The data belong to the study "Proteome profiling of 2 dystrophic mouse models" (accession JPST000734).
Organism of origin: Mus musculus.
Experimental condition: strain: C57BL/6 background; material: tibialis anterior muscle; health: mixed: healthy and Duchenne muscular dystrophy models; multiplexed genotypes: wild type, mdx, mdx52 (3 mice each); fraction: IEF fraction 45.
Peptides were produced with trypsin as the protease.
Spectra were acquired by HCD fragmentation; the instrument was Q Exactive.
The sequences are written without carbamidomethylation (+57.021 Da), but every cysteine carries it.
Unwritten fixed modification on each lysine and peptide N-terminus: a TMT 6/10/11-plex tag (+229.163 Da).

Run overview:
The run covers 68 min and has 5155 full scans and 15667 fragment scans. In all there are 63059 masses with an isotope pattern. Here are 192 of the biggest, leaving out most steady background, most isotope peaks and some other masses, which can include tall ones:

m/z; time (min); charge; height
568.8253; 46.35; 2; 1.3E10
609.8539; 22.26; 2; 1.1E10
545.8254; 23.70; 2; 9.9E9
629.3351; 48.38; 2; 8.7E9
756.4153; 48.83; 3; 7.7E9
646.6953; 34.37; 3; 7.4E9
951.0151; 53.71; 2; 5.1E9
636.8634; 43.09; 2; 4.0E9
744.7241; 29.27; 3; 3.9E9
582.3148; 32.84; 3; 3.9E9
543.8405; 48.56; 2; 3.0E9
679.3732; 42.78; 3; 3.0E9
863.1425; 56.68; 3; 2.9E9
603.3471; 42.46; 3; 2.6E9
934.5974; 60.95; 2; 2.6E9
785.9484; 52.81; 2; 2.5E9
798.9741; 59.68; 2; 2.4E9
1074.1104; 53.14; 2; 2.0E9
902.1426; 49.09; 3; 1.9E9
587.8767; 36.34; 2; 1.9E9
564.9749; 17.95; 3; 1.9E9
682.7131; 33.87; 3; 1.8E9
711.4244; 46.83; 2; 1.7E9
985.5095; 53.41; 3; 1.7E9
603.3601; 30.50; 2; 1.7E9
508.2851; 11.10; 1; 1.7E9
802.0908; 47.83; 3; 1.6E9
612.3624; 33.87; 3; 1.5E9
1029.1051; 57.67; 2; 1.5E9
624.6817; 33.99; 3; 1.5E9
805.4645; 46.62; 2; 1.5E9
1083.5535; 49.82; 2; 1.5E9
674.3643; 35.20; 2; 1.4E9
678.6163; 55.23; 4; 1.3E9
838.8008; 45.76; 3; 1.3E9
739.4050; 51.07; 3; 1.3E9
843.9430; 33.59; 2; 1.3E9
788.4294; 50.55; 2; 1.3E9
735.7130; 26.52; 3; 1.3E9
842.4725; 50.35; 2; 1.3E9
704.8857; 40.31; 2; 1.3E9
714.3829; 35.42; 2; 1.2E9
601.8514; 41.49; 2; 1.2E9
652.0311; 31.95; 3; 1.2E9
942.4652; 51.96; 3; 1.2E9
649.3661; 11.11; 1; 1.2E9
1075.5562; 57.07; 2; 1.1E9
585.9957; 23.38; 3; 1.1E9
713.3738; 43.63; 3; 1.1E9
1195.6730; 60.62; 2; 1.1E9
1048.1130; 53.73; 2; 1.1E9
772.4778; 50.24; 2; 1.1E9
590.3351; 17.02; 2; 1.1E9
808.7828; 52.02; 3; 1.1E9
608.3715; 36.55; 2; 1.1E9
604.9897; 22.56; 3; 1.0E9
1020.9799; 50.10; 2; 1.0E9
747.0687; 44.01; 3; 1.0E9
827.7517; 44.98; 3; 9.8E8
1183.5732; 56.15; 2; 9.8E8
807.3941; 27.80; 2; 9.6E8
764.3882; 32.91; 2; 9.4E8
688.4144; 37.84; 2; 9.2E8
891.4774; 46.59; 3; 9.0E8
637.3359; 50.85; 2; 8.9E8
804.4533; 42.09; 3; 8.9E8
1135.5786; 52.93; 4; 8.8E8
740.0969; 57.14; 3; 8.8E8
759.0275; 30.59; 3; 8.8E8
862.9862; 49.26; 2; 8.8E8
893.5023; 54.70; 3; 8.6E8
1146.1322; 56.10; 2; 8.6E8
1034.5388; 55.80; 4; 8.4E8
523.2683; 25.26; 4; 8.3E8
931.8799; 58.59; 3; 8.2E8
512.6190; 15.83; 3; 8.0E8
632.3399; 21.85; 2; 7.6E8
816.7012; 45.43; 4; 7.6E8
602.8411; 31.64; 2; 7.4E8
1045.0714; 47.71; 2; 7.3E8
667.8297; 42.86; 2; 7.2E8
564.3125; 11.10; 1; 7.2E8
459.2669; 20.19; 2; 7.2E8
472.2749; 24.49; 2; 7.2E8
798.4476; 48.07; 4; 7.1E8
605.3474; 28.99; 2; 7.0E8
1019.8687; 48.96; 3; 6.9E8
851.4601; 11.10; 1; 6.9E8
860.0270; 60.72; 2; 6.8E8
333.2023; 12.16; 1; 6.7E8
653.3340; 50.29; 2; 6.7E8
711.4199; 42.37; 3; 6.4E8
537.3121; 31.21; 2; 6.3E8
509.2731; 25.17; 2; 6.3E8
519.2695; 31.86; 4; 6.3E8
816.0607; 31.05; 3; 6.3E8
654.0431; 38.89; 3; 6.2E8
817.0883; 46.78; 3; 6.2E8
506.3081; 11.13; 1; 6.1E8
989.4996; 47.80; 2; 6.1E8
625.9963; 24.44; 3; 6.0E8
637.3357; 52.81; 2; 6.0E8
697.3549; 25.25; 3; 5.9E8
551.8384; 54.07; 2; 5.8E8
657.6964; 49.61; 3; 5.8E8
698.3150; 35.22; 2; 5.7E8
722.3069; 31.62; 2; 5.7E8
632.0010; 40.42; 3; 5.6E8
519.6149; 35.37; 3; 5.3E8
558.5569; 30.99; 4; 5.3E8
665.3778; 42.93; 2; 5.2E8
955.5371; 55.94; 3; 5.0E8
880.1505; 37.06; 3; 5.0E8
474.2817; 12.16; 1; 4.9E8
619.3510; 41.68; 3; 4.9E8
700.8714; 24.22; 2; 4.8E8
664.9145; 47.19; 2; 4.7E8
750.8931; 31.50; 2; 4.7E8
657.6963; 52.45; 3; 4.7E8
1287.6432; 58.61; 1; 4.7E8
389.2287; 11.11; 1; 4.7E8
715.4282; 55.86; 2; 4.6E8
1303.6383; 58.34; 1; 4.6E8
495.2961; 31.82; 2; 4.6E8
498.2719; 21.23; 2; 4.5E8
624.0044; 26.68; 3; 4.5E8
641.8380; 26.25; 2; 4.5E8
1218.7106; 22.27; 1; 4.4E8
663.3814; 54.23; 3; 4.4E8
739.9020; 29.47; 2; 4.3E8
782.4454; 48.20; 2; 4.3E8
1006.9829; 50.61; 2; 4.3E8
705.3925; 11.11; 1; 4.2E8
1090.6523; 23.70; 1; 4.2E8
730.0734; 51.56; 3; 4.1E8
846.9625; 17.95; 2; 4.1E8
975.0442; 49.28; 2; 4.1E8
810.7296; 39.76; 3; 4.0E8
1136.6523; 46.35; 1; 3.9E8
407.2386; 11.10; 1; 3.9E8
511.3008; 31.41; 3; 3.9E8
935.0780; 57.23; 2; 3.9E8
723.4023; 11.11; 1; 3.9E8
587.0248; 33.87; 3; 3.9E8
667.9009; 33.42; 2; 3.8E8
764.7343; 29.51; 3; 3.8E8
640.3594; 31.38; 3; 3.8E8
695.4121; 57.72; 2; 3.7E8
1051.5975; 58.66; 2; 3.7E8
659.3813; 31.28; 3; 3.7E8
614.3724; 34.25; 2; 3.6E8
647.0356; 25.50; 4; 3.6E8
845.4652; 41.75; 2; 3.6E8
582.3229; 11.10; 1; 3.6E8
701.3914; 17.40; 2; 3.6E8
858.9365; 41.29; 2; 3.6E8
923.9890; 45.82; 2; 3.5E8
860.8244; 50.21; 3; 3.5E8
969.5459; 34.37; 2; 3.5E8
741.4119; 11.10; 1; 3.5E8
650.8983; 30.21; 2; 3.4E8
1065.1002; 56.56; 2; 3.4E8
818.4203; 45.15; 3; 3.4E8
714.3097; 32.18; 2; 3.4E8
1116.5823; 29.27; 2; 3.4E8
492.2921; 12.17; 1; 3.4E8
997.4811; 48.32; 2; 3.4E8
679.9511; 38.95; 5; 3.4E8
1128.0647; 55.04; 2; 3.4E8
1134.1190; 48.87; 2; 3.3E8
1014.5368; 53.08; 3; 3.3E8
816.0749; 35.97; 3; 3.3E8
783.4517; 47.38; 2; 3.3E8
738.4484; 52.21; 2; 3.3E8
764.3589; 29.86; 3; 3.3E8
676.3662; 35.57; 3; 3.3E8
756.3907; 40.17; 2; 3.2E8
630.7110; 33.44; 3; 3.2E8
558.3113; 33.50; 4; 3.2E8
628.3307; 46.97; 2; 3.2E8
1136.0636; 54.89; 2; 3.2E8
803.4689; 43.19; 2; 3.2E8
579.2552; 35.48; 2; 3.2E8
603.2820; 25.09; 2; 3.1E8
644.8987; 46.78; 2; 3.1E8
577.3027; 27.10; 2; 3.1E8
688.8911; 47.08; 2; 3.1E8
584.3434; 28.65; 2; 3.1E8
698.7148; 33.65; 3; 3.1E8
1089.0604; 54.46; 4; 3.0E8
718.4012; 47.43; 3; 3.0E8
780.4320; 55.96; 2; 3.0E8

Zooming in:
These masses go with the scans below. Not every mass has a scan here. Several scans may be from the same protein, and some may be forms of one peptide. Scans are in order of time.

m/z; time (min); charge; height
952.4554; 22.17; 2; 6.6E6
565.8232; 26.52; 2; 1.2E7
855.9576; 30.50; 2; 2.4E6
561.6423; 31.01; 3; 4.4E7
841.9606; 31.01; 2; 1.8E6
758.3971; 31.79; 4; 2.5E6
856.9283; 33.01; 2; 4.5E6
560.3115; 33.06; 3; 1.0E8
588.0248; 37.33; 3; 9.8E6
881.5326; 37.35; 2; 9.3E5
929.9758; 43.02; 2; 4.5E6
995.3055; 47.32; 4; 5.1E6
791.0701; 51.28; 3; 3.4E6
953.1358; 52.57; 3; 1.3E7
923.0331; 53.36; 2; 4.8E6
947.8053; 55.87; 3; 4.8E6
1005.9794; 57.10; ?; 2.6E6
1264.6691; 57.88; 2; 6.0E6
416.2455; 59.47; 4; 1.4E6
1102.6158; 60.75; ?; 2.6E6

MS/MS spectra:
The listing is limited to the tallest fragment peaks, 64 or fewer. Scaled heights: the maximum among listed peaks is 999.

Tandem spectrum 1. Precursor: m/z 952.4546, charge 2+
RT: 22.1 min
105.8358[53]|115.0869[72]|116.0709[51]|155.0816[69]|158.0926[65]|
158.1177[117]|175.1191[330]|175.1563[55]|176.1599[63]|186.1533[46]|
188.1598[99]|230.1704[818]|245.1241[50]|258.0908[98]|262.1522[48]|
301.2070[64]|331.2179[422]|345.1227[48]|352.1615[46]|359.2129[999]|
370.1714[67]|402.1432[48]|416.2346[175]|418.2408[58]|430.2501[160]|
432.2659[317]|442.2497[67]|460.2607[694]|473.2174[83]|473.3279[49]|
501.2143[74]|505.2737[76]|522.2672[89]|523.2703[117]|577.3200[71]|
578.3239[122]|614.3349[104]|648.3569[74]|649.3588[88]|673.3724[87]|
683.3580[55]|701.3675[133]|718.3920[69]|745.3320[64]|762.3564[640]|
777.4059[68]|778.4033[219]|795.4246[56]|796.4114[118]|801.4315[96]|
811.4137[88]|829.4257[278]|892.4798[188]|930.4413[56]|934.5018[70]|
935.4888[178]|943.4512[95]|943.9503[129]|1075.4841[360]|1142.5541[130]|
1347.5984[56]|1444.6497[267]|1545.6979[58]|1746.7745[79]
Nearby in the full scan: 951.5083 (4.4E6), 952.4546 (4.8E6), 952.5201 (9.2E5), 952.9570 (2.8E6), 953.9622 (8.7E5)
Candidates:
* ETPGSQPSEPCSGVSR, confident, 99%
Protein: Microtubule-associated protein 4 (Map4, P27546)
Annotated peaks: 175.1191 [y1] | 262.1522 [y2] | 418.2408 [y4] | 505.2737 [y5] | 762.3564 [y7] | 1075.4841 [y10] | 1347.5984 [y13] | 1444.6497 [y14] | 1545.6979 [y15] | 359.2129 [b1] | 460.2607 [b2] | 614.3349 [b4] | 701.3675 [b5] | 829.4257 [b6] | 1142.5541 [b9] | 158.0926 [y1-NH3] | 245.1241 [y2-NH3] | 745.3320 [y7-NH3] | 442.2497 [b2-H2O] | 683.3580 [b5-H2O] | 811.4137 [b6-H2O] | 331.2179 [a1] | 432.2659 [a2] | 673.3724 [a5] | 801.4315 [a6] | 943.4512 [precursor-H2O^2] | 943.9503 [precursor-NH3^2] | 155.0816 [int PG] | 258.0908 [int PC] | 345.1227 [int PCS] | 370.1714 [int PGSQ] | 402.1432 [int PCSG] | 501.2143 [int PCSGV] | 230.1704 [intact tag]

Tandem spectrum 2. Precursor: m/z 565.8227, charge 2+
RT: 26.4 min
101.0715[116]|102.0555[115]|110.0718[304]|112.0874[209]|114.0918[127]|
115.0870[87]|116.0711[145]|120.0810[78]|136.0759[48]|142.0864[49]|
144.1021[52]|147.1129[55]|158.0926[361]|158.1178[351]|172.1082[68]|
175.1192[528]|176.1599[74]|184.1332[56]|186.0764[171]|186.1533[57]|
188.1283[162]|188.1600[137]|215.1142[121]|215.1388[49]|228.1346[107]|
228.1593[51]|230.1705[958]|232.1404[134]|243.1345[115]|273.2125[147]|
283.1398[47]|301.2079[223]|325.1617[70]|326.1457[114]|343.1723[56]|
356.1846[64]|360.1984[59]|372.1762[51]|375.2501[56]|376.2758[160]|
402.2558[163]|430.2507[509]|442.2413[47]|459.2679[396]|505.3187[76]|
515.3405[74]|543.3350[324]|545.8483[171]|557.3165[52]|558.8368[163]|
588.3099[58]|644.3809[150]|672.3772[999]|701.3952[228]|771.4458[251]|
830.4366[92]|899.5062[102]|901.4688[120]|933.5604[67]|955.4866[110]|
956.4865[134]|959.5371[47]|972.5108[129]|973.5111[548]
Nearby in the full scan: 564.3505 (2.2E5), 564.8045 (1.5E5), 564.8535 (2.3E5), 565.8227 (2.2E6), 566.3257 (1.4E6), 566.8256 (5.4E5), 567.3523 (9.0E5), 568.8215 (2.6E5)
Candidates:
* AELEVQGR, confident, 99%
Protein: Three-prime repair exonuclease 1 (Trex1, Q91XB0)
Annotated peaks: 175.1192 [y1] | 232.1404 [y2] | 360.1984 [y3] | 459.2679 [y4] | 588.3099 [y5] | 701.3952 [y6] | 830.4366 [y7] | 301.2079 [b1] | 430.2507 [b2] | 543.3350 [b3] | 672.3772 [b4] | 771.4458 [b5] | 899.5062 [b6] | 158.0926 [y1-NH3] | 215.1142 [y2-NH3] | 343.1723 [y3-NH3] | 442.2413 [y4-NH3] | 273.2125 [a1] | 402.2558 [a2] | 515.3405 [a3] | 644.3809 [a4] | 215.1388 [int EL-CO] | 228.1346 [int VQ] | 243.1345 [int EL] | 372.1762 [int ELE] | 101.0715 [Q immonium] | 102.0555 [E immonium] | 112.0874 [R-NH3 immonium] | 230.1705 [intact tag]

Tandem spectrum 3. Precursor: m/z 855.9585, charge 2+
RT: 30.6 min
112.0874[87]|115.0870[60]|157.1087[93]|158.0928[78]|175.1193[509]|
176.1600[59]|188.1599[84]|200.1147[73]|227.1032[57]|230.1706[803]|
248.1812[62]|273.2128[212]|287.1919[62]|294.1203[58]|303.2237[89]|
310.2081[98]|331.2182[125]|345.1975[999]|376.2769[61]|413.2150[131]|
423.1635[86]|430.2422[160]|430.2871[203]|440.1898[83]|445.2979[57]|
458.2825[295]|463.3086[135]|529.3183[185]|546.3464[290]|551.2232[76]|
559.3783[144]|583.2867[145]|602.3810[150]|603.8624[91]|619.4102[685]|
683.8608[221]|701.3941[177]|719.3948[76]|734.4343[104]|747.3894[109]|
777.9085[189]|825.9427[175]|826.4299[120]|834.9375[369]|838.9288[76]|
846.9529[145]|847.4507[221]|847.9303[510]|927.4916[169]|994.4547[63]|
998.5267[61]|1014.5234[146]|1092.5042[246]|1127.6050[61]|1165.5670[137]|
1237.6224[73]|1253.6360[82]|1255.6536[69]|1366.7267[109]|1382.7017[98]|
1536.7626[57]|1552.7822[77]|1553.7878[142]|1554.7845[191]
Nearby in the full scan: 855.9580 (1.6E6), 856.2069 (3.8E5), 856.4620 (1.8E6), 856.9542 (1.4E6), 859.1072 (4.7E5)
Candidates:
* DIAW(+31.99)TEDSKR, probable, 90%
Protein: WD repeat-containing protein 1 (Wdr1, O88342)
Annotated peaks: 175.1193 [y1] | 619.4102 [y3] | 734.4343 [y4] | 1253.6360 [y8] | 1366.7267 [y9] | 683.8608 [y9^2] | 345.1975 [b1] | 458.2825 [b2] | 529.3183 [b3] | 747.3894 [b4] | 1092.5042 [b7] | 157.1087 [y1-H2O] | 158.0928 [y1-NH3] | 602.3810 [y3-NH3] | 1165.5670 [y7-NH3] | 583.2867 [y7-NH3^2] | 430.2871 [a2] | 719.3948 [a4] | 846.9529 [precursor-H2O^2] | 847.4507 [precursor-NH3^2] | 445.2979 [int SK] | 112.0874 [R-NH3 immonium] | 230.1706 [intact tag]

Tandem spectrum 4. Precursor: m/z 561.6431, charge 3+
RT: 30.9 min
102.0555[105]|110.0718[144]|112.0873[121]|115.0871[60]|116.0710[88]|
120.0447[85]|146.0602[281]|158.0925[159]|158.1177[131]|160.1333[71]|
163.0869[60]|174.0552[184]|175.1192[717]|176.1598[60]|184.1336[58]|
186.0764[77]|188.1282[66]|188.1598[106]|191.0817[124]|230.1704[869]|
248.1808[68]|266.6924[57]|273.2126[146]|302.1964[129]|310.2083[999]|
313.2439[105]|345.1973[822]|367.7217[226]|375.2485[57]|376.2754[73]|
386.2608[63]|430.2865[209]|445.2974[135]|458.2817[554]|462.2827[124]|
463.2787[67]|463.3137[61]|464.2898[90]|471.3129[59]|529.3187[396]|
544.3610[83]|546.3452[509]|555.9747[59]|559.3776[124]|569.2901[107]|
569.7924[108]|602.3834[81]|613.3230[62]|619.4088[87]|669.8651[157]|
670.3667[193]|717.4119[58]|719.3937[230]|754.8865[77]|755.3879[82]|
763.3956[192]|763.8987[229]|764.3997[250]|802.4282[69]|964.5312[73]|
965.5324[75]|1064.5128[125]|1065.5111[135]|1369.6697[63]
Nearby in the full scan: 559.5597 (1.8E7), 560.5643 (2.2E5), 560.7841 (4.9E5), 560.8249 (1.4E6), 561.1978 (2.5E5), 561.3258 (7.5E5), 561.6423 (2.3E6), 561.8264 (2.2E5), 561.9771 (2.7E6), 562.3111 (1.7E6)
Relative to scan 3, this peptide measures about 27.99 Da lighter. Shared peaks include that scan's b1, b2, b3, y1 and y3. Moved by the same mass, divided by the ion's charge: that scan's b4 to 719.3937, b7 to 1064.5128, y9^2 to 669.8651.
Candidates:
* DIAW(+3.99)TEDSKR, probable, 90%
Protein: WD repeat-containing protein 1 (Wdr1, O88342)
Annotated peaks: 175.1192 [y1] | 266.6924 [y2^2] | 619.4088 [y3] | 310.2083 [y3^2] | 367.7217 [y4^2] | 964.5312 [y6] | 613.3230 [y8^2] | 669.8651 [y9^2] | 345.1973 [b1] | 458.2817 [b2] | 529.3187 [b3] | 719.3937 [b4] | 1064.5128 [b7] | 158.0925 [y1-NH3] | 602.3834 [y3-NH3] | 717.4119 [y4-NH3] | 569.2901 [y7-NH3^2] | 802.4282 [b5-H2O] | 430.2865 [a2] | 445.2974 [int SK] | 102.0555 [E immonium] | 112.0873 [R-NH3 immonium] | 230.1704 [intact tag] | 569.7924 [y7-NH3^2 iso1] | 670.3667 [y9^2 iso1] | 965.5324 [y6 iso1] | 1065.5111 [b7 iso1]

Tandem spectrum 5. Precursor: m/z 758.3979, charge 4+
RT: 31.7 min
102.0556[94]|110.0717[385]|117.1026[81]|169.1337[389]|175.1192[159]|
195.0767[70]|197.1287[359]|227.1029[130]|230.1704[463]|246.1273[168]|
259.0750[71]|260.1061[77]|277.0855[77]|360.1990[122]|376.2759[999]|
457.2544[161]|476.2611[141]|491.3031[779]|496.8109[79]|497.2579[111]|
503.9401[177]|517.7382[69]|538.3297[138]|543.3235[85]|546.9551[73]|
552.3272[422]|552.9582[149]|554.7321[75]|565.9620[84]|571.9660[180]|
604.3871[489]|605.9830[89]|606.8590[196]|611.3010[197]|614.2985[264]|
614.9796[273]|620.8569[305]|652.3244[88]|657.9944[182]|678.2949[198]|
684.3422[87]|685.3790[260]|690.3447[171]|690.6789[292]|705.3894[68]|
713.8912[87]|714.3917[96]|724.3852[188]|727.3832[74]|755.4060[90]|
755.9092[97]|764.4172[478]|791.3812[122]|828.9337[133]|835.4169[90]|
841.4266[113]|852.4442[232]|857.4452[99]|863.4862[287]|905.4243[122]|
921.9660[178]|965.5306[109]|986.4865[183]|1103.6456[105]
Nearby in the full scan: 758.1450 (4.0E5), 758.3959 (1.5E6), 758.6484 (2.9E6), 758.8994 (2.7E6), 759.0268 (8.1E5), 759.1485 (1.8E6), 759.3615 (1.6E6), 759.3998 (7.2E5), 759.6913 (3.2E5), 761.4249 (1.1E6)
Candidates:
* KETASQHEGTEGEEPVVCLDK, confident, 99%
Protein: Sickle tail protein (Skt, A2AQ25)
Annotated peaks: 376.2759 [y1] | 491.3031 [y2] | 604.3871 [y3] | 764.4172 [y4] | 863.4862 [y5] | 1103.6456 [b6] | 552.3272 [b6^2] | 620.8569 [b7^2] | 685.3790 [b8^2] | 457.2544 [b8^3] | 713.8912 [b9^2] | 476.2611 [b9^3] | 828.9337 [b11^2] | 552.9582 [b11^3] | 857.4452 [b12^2] | 571.9660 [b12^3] | 921.9660 [b13^2] | 614.9796 [b13^3] | 986.4865 [b14^2] | 657.9944 [b14^3] | 690.3447 [b15^3] | 543.3235 [b6-H2O^2] | 755.4060 [b10-H2O^2] | 169.1337 [int PV-CO] | 197.1287 [int PV] | 227.1029 [int EP] | 260.1061 [int VC] | 684.3422 [int PVVCLD] | 102.0556 [E immonium] | 110.0717 [H immonium] | 230.1704 [intact tag] | 690.6789 [b15^3 iso1] | 714.3917 [b9^2 iso1] | 755.9092 [b10-H2O^2 iso1]

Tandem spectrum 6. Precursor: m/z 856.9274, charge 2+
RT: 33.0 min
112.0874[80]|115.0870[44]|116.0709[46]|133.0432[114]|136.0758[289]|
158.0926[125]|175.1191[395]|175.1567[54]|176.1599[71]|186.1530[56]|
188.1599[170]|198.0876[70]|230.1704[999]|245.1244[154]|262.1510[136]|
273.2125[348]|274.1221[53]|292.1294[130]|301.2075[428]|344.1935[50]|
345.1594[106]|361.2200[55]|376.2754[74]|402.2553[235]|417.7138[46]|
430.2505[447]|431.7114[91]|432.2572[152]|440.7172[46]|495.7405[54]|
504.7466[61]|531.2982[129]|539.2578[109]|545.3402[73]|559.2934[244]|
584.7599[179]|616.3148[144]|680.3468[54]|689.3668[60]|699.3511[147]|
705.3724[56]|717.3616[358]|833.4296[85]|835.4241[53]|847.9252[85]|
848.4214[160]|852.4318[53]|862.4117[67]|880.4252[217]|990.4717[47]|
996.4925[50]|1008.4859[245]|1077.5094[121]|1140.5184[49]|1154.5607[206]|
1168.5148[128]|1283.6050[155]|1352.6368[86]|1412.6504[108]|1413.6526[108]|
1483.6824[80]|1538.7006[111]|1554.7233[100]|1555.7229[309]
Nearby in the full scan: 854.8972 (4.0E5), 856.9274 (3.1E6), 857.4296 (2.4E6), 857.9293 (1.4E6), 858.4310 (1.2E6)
Candidates:
* AEEGTYQCIAVSR, confident, 99%
Protein: Hemicentin-2 (Hmcn2, A2AJ76)
Annotated peaks: 175.1191 [y1] | 262.1510 [y2] | 361.2200 [y3] | 432.2572 [y4] | 545.3402 [y5] | 705.3724 [y6] | 833.4296 [y7] | 996.4925 [y8] | 1154.5607 [y10] | 1283.6050 [y11] | 1412.6504 [y12] | 301.2075 [b1] | 430.2505 [b2] | 559.2934 [b3] | 616.3148 [b4] | 717.3616 [b5] | 880.4252 [b6] | 1008.4859 [b7] | 1168.5148 [b8] | 1352.6368 [b10] | 158.0926 [y1-NH3] | 245.1244 [y2-NH3] | 344.1935 [y3-NH3] | 699.3511 [b5-H2O] | 862.4117 [b6-H2O] | 990.4717 [b7-H2O] | 273.2125 [a1] | 402.2553 [a2] | 531.2982 [a3] | 689.3668 [a5] | 852.4318 [a6] | 1140.5184 [a8] | 847.9252 [precursor-H2O^2] | 848.4214 [precursor-NH3^2] | 274.1221 [int CI] | 292.1294 [int YQ] | 345.1594 [int CIA] | 112.0874 [R-NH3 immonium] | 133.0432 [C(cam) immonium] | 136.0758 [Y immonium] | 230.1704 [intact tag] | 1413.6526 [y12 iso1]

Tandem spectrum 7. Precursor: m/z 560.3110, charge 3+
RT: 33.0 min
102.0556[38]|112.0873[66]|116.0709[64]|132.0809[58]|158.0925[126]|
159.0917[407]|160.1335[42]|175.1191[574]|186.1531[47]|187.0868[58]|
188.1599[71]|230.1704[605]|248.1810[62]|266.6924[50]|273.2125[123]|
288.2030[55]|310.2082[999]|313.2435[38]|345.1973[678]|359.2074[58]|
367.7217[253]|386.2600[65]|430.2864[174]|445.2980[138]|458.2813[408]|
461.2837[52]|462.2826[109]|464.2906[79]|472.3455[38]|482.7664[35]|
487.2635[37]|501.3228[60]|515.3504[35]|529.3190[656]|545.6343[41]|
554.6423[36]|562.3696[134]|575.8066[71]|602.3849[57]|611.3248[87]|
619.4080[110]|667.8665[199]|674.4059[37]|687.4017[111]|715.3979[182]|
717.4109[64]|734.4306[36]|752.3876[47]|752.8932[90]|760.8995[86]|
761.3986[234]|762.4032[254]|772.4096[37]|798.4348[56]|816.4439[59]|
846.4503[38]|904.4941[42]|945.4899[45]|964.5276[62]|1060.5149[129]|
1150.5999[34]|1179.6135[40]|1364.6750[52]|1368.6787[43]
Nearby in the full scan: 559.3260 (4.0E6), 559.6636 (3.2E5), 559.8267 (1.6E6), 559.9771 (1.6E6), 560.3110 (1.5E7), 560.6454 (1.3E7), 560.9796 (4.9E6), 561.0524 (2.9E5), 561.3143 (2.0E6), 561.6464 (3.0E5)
Against scan 4, this peptide measures about 4.00 Da lighter. Shared peaks include scan 4's b2, b3, y1, y2^2, y3, y3^2, y4^2 and y6. Shifted by that mass, divided by the ion's charge: scan 4's b4 to 715.3979, b7 to 1060.5149, y8^2 to 611.3248, y9^2 to 667.8665.
Candidates:
* DIAWTEDSKR, confident, 99%
Protein: WD repeat-containing protein 1 (Wdr1, O88342)
Annotated peaks: 175.1191 [y1] | 266.6924 [y2^2] | 619.4080 [y3] | 310.2082 [y3^2] | 734.4306 [y4] | 367.7217 [y4^2] | 964.5276 [y6] | 482.7664 [y6^2] | 1150.5999 [y7] | 575.8066 [y7^2] | 611.3248 [y8^2] | 667.8665 [y9^2] | 345.1973 [b1] | 458.2813 [b2] | 529.3190 [b3] | 715.3979 [b4] | 816.4439 [b5] | 945.4899 [b6] | 1060.5149 [b7] | 158.0925 [y1-NH3] | 515.3504 [y2-NH3] | 602.3849 [y3-NH3] | 717.4109 [y4-NH3] | 359.2074 [y4-NH3^2] | 846.4503 [y5-NH3] | 798.4348 [b5-H2O] | 430.2864 [a2] | 501.3228 [a3] | 687.4017 [a4] | 445.2980 [int SK] | 102.0556 [E immonium] | 112.0873 [R-NH3 immonium] | 159.0917 [W immonium] | 230.1704 [intact tag]

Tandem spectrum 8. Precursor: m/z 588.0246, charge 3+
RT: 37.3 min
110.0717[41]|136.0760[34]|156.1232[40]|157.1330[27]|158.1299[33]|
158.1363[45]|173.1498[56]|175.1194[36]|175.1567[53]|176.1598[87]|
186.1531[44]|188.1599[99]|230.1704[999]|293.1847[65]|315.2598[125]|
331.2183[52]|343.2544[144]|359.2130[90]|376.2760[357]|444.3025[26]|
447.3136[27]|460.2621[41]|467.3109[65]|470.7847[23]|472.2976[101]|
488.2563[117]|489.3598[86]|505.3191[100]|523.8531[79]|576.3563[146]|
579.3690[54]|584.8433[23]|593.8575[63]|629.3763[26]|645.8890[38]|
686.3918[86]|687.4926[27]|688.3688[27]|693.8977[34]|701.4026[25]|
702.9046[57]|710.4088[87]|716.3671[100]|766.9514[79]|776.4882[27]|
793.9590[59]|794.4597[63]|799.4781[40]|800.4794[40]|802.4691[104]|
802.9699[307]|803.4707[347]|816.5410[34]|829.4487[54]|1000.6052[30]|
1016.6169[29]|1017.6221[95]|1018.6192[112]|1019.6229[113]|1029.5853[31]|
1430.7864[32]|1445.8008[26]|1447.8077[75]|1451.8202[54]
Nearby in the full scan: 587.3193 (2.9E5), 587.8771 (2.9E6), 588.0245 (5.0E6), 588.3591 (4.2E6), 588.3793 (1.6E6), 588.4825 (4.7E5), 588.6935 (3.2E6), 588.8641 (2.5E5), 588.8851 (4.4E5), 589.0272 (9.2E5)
Candidates:
* IEDELKAEK, confident, 99%
Protein: Isoform 2 of Leucine-rich repeat flightless-interacting protein 1 (Lrrfip1, Q3UZ39-2) (or a close relative)
Annotated peaks: 376.2760 [y1] | 505.3191 [y2] | 576.3563 [y3] | 467.3109 [y4^2] | 523.8531 [y5^2] | 645.8890 [y7^2] | 710.4088 [y8^2] | 343.2544 [b1] | 472.2976 [b2] | 716.3671 [b4] | 829.4487 [b5] | 593.8575 [b6^2] | 629.3763 [b7^2] | 693.8977 [b8^2] | 579.3690 [y6-H2O^2] | 701.4026 [y8-H2O^2] | 315.2598 [a1] | 444.3025 [a2] | 688.3688 [a4] | 230.1704 [intact tag]

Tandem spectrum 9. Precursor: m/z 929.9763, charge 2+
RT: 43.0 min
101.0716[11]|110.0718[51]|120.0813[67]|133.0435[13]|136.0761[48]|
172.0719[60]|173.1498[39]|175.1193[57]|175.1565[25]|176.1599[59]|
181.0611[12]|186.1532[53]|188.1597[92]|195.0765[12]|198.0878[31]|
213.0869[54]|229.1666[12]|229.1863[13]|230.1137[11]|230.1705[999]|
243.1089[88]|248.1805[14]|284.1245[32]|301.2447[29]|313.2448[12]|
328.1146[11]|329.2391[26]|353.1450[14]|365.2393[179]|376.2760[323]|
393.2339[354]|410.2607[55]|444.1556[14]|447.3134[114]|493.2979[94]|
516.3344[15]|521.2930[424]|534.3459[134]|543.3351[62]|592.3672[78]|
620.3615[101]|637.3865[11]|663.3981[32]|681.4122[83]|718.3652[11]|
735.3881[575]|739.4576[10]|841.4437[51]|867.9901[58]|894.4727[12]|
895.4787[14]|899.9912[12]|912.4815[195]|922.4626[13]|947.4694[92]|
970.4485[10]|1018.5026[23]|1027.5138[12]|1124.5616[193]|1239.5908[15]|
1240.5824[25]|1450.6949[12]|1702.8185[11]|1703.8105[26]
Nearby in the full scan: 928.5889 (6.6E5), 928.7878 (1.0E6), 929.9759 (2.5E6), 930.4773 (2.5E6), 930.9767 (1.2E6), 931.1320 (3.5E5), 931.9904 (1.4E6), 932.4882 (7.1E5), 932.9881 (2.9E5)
Candidates:
* YQVDPDACFSAK, confident, 99%
Protein: Non-selective voltage-gated ion channel VDAC1 (Vdac1, Q60932)
Annotated peaks: 376.2760 [y1] | 447.3134 [y2] | 534.3459 [y3] | 681.4122 [y4] | 841.4437 [y5] | 912.4815 [y6] | 1027.5138 [y7] | 1124.5616 [y8] | 1239.5908 [y9] | 393.2339 [b1] | 521.2930 [b2] | 620.3615 [b3] | 735.3881 [b4] | 947.4694 [b6] | 1018.5026 [b7] | 516.3344 [y3-H2O] | 663.3981 [y4-H2O] | 894.4727 [y6-H2O] | 718.3652 [b4-NH3] | 365.2393 [a1] | 493.2979 [a2] | 592.3672 [a3] | 213.0869 [int DP] | 284.1245 [int PDA] | 328.1146 [int DPD] | 444.1556 [int PDAC] | 101.0716 [Q immonium] | 120.0813 [F immonium] | 133.0435 [C(cam) immonium] | 136.0761 [Y immonium] | 230.1705 [intact tag]

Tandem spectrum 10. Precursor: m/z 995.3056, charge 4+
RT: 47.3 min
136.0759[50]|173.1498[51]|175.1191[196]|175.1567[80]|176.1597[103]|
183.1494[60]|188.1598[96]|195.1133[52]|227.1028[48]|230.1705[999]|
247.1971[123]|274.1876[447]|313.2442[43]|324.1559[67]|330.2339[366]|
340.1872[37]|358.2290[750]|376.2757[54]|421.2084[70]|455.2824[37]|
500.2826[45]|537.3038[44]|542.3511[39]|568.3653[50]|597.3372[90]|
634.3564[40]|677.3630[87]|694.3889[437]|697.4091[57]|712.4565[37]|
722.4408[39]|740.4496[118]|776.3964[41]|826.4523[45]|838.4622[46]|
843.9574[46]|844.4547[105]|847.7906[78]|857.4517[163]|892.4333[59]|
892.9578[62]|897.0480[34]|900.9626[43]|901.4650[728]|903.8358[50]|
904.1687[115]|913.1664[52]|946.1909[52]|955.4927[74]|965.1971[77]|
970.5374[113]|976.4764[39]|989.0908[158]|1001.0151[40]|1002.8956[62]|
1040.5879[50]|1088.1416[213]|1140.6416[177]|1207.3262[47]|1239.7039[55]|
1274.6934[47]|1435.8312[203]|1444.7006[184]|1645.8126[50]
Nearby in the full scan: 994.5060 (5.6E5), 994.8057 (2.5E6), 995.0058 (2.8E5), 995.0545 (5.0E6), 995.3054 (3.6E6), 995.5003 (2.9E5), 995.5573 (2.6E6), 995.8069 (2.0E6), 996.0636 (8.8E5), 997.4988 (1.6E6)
Candidates:
* QPIEEEASSKEDPTPSKPVVGIIYPPPEVR isolated at M+2, confident, 99%
Protein: Splicing factor 3A subunit 1 (Sf3a1, Q8K4Z5)
Annotated peaks: 175.1191 [y1] | 274.1876 [y2] | 500.2826 [y4] | 597.3372 [y5] | 694.3889 [y6] | 857.4517 [y7] | 970.5374 [y8] | 1140.6416 [y10] | 1239.7039 [y11] | 1435.8312 [y13] | 897.0480 [y14^2] | 989.0908 [y16^2] | 1088.1416 [y18^2] | 358.2290 [b1] | 455.2824 [b2] | 568.3653 [b3] | 697.4091 [b4] | 826.4523 [b5] | 955.4927 [b6] | 843.9574 [b11^2] | 901.4650 [b12^2] | 847.7906 [b17^3] | 913.1664 [b19^3] | 946.1909 [b20^3] | 965.1971 [b21^3] | 1002.8956 [b22^3] | 1040.5879 [b23^3] | 677.3630 [y6-NH3] | 892.9578 [b12-NH3^2] | 330.2339 [a1] | 195.1133 [int PP] | 227.1028 [int PE] | 324.1559 [int PPE] | 340.1872 [int PIE] | 421.2084 [int PPPE] | 542.3511 [int PSK] | 740.4496 [int PTPSK] | 136.0759 [Y immonium] | 230.1705 [intact tag] | 844.4547 [b11^2 iso1]

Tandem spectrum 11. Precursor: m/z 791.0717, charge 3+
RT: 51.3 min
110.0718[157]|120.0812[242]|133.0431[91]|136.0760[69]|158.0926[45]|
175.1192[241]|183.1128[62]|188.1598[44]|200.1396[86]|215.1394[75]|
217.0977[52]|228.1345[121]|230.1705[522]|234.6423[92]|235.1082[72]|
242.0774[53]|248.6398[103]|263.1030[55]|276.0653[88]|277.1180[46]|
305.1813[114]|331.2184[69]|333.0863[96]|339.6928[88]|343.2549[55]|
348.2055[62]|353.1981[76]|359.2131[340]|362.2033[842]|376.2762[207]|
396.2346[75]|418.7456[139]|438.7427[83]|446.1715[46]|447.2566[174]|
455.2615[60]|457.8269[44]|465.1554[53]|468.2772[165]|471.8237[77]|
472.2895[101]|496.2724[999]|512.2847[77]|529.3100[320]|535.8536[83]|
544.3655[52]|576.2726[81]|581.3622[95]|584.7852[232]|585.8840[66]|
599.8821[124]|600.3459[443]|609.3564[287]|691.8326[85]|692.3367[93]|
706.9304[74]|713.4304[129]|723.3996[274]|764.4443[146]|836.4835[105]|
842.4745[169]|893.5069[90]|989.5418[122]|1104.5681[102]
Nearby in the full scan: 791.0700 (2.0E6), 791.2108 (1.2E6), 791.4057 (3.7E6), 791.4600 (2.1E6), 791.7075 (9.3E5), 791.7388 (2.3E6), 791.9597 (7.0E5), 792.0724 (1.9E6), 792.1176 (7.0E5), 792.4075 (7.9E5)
Candidates: none found

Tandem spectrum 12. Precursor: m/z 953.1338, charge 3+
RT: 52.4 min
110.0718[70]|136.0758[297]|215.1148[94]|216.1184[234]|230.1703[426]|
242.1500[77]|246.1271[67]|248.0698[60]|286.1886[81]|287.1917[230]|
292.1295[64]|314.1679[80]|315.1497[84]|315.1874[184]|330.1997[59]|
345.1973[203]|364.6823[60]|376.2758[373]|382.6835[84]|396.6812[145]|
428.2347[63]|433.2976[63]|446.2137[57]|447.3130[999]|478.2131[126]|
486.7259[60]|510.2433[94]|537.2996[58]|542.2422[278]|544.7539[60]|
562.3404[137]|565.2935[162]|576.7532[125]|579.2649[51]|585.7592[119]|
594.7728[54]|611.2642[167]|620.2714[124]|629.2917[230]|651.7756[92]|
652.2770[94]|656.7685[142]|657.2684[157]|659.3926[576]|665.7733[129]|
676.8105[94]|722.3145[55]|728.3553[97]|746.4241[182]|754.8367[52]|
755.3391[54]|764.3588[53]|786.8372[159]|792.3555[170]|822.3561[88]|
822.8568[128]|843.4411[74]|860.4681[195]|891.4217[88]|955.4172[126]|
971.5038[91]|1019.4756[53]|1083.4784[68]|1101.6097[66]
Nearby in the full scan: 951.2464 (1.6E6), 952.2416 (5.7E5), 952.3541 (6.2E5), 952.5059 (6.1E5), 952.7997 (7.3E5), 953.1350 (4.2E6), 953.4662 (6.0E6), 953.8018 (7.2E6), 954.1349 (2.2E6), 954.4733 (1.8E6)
Candidates:
* DM(+15.99)HYYQSCLEAILQNSPDAK, confident, 99%
Protein: Ras-related GTP-binding protein A (Rraga, Q80X95)
Annotated peaks: 376.2758 [y1] | 447.3130 [y2] | 562.3404 [y3] | 659.3926 [y4] | 330.1997 [y4^2] | 746.4241 [y5] | 860.4681 [y6] | 1101.6097 [y8] | 345.1973 [b1] | 629.2917 [b3] | 315.1497 [b3^2] | 792.3555 [b4] | 396.6812 [b4^2] | 955.4172 [b5] | 478.2131 [b5^2] | 1083.4784 [b6] | 542.2422 [b6^2] | 585.7592 [b7^2] | 665.7733 [b8^2] | 722.3145 [b9^2] | 786.8372 [b10^2] | 822.3561 [b11^2] | 843.4411 [y6-NH3] | 971.5038 [y7-NH3] | 428.2347 [b2-CH4SO] | 565.2935 [b3-CH4SO] | 728.3553 [b4-CH4SO] | 891.4217 [b5-CH4SO] | 1019.4756 [b6-CH4SO] | 576.7532 [b7-H2O^2] | 656.7685 [b8-H2O^2] | 764.3588 [a4] | 242.1500 [int LQ] | 248.0698 [int SC] | 292.1295 [int YQ] | 110.0718 [H immonium] | 136.0758 [Y immonium] | 230.1703 [intact tag] | 657.2684 [b8-H2O^2 iso1] | 822.8568 [b11^2 iso1]

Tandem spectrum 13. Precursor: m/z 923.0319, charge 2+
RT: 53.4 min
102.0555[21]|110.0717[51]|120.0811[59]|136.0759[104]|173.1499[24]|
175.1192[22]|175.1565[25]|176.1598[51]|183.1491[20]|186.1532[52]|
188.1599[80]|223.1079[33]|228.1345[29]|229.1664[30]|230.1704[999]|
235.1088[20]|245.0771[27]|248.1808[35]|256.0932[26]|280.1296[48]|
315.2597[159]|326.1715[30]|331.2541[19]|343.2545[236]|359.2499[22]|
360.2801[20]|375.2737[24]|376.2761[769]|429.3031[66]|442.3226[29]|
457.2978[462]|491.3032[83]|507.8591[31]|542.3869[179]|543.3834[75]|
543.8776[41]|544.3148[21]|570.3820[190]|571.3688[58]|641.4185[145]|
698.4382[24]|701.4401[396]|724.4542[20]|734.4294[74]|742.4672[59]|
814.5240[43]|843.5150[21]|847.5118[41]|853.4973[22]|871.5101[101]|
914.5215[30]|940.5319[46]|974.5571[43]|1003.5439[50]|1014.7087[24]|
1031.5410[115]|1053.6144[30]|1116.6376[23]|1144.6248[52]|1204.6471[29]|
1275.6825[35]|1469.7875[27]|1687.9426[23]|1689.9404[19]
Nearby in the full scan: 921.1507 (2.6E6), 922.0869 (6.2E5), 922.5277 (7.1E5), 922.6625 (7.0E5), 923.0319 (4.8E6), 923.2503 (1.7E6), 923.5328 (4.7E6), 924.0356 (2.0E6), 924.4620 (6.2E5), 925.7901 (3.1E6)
Candidates:
* LNIATECLPLDK, confident, 99%
Protein: tRNA methyltransferase 10 homolog C (Trmt10c, Q3UFY8)
Annotated peaks: 376.2761 [y1] | 491.3032 [y2] | 701.4401 [y4] | 814.5240 [y5] | 974.5571 [y6] | 1204.6471 [y8] | 1275.6825 [y9] | 343.2545 [b1] | 457.2978 [b2] | 570.3820 [b3] | 641.4185 [b4] | 742.4672 [b5] | 871.5101 [b6] | 1031.5410 [b7] | 1144.6248 [b8] | 1469.7875 [b11] | 359.2499 [y1-NH3] | 724.4542 [b5-H2O] | 853.4973 [b6-H2O] | 315.2597 [a1] | 429.3031 [a2] | 542.3869 [a3] | 843.5150 [a6] | 1003.5439 [a7] | 914.5215 [precursor-NH3^2] | 228.1345 [int NI] | 326.1715 [int PLD] | 102.0555 [E immonium] | 230.1704 [intact tag]

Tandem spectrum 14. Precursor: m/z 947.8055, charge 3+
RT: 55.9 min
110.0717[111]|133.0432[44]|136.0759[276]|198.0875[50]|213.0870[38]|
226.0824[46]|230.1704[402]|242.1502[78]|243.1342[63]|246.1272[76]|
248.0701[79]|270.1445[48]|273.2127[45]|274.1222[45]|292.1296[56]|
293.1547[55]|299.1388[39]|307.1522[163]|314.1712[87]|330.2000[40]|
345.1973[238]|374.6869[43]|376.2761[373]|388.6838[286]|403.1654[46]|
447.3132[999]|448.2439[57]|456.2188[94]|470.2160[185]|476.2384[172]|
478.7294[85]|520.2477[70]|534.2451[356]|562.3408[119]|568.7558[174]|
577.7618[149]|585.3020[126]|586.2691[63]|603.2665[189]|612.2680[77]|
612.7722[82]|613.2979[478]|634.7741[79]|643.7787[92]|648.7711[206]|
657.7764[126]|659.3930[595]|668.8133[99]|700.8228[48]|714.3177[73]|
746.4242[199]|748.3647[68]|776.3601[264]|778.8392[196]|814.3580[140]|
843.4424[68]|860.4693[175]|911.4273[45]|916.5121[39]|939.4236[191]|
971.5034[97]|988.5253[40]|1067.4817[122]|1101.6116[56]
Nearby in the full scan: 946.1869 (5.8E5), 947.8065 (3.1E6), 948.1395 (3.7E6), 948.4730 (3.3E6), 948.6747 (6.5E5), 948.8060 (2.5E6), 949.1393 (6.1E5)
Relative to scan 12, this peptide measures about 15.98 Da lighter. Recurring here: that scan's y1, y2, y3, y4, y4^2, y5, y6 and y8. Shifted by that mass, divided by the ion's charge: that scan's b3 to 613.2979, b3^2 to 307.1522, b4 to 776.3601, b4^2 to 388.6838, b5 to 939.4236.
Candidates:
* DMHYYQSCLEAILQNSPDAK, confident, 99%
Protein: Ras-related GTP-binding protein A (Rraga, Q80X95)
Annotated peaks: 376.2761 [y1] | 447.3132 [y2] | 562.3408 [y3] | 659.3930 [y4] | 330.2000 [y4^2] | 746.4242 [y5] | 860.4693 [y6] | 988.5253 [y7] | 1101.6116 [y8] | 345.1973 [b1] | 476.2384 [b2] | 613.2979 [b3] | 307.1522 [b3^2] | 776.3601 [b4] | 388.6838 [b4^2] | 939.4236 [b5] | 470.2160 [b5^2] | 1067.4817 [b6] | 534.2451 [b6^2] | 577.7618 [b7^2] | 657.7764 [b8^2] | 714.3177 [b9^2] | 778.8392 [b10^2] | 814.3580 [b11^2] | 843.4424 [y6-NH3] | 971.5034 [y7-NH3] | 568.7558 [b7-H2O^2] | 648.7711 [b8-H2O^2] | 448.2439 [a2] | 585.3020 [a3] | 748.3647 [a4] | 911.4273 [a5] | 213.0870 [int PD] | 242.1502 [int LQ] | 243.1342 [int LE] | 246.1272 [int CL-CO] | 248.0701 [int SC] | 274.1222 [int CL] | 292.1296 [int YQ] | 314.1712 [int LEA] | 403.1654 [int CLE] | 110.0717 [H immonium] | 133.0432 [C(cam) immonium] | 136.0759 [Y immonium] | 230.1704 [intact tag]

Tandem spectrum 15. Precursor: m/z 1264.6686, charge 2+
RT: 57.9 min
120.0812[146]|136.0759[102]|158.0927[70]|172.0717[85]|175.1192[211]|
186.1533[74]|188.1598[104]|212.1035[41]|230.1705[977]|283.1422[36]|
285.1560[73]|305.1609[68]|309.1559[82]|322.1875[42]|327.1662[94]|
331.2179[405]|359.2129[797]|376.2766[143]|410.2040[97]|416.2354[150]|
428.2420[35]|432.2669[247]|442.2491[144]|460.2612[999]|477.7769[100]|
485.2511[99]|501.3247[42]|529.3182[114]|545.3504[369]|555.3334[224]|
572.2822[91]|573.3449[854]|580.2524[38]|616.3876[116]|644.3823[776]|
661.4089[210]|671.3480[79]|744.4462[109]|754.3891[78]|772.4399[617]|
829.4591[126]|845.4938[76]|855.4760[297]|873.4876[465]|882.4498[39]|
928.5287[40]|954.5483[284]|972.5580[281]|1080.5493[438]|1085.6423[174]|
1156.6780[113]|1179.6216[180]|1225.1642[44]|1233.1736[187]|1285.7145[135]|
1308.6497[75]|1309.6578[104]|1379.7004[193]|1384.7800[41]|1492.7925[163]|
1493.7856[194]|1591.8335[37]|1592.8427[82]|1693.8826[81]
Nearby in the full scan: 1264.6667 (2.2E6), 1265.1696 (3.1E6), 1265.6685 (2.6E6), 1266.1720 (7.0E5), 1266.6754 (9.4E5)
Candidates:
* ETLAQTVLAEVPTQM(+15.99)VSYFR, confident, 99%
Protein: Copine-1 (Cpne1, Q8C166)
Annotated peaks: 175.1192 [y1] | 322.1875 [y2] | 485.2511 [y3] | 572.2822 [y4] | 671.3480 [y5] | 359.2129 [b1] | 460.2612 [b2] | 573.3449 [b3] | 644.3823 [b4] | 772.4399 [b5] | 873.4876 [b6] | 972.5580 [b7] | 1085.6423 [b8] | 1156.6780 [b9] | 1285.7145 [b10] | 1384.7800 [b11] | 158.0927 [y1-NH3] | 305.1609 [y2-NH3] | 754.3891 [y6-CH4SO] | 882.4498 [y7-CH4SO] | 1080.5493 [y9-CH4SO] | 1179.6216 [y10-CH4SO] | 1379.7004 [y12-CH4SO] | 442.2491 [b2-H2O] | 555.3334 [b3-H2O] | 855.4760 [b6-H2O] | 954.5483 [b7-H2O] | 331.2179 [a1] | 432.2669 [a2] | 545.3504 [a3] | 616.3876 [a4] | 744.4462 [a5] | 845.4938 [a6] | 309.1559 [int PTQ-H2O] | 327.1662 [int PTQ] | 120.0812 [F immonium] | 136.0759 [Y immonium] | 230.1705 [intact tag]

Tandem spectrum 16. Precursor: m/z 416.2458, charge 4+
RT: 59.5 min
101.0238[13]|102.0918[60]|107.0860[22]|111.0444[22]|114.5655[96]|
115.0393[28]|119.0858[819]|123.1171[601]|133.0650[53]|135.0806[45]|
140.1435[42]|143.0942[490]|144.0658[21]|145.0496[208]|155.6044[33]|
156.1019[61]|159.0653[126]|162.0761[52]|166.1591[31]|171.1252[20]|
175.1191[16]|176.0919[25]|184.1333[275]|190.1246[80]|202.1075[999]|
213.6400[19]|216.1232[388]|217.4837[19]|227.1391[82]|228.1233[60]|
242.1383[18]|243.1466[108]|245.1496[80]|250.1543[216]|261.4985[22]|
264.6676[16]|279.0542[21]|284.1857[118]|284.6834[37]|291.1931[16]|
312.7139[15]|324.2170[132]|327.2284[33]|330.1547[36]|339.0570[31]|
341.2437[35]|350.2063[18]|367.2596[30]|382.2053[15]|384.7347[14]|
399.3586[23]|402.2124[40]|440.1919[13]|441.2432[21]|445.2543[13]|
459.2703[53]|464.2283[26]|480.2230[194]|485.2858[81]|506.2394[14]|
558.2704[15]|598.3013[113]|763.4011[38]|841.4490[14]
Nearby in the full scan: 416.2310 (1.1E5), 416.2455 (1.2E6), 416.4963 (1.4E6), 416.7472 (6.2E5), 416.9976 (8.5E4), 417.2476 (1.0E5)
Candidates: unidentified

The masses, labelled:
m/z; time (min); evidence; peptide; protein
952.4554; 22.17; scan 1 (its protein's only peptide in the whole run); ETPGSQPSEPCSGVSR; Map4 (rests on one peptide)
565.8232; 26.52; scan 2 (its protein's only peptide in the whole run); AELEVQGR; Trex1 (rests on one peptide)
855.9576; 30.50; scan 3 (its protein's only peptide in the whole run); DIAW(+31.99)TEDSKR; Wdr1 (rests on one peptide)
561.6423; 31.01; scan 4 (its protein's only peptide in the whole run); DIAW(+3.99)TEDSKR; Wdr1 (rests on one peptide)
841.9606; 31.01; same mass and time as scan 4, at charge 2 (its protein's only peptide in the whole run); DIAW(+3.99)TEDSKR; Wdr1 (rests on one peptide)
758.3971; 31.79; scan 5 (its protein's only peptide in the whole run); KETASQHEGTEGEEPVVCLDK; Skt (rests on one peptide)
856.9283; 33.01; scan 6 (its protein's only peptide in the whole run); AEEGTYQCIAVSR; Hmcn2 (rests on one peptide)
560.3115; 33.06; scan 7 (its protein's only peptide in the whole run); DIAWTEDSKR; Wdr1 (rests on one peptide)
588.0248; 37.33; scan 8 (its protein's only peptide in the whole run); IEDELKAEK; Lrrfip1 (or a close relative) (rests on one peptide)
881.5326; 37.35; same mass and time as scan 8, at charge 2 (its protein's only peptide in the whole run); IEDELKAEK; Lrrfip1 (or a close relative) (rests on one peptide)
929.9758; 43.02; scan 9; YQVDPDACFSAK; Vdac1
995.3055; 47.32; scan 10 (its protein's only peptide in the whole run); QPIEEEASSKEDPTPSKPVVGIIYPPPEVR isolated at M+2; Sf3a1 (rests on one peptide)
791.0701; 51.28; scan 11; unknown; -
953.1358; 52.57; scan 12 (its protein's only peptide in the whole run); DM(+15.99)HYYQSCLEAILQNSPDAK; Rraga (rests on one peptide)
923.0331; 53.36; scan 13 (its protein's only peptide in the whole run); LNIATECLPLDK; Trmt10c (rests on one peptide)
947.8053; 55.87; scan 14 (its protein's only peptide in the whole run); DMHYYQSCLEAILQNSPDAK; Rraga (rests on one peptide)
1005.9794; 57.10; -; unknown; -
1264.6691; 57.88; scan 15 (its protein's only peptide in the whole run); ETLAQTVLAEVPTQM(+15.99)VSYFR; Cpne1 (rests on one peptide)
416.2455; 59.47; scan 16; unknown; -
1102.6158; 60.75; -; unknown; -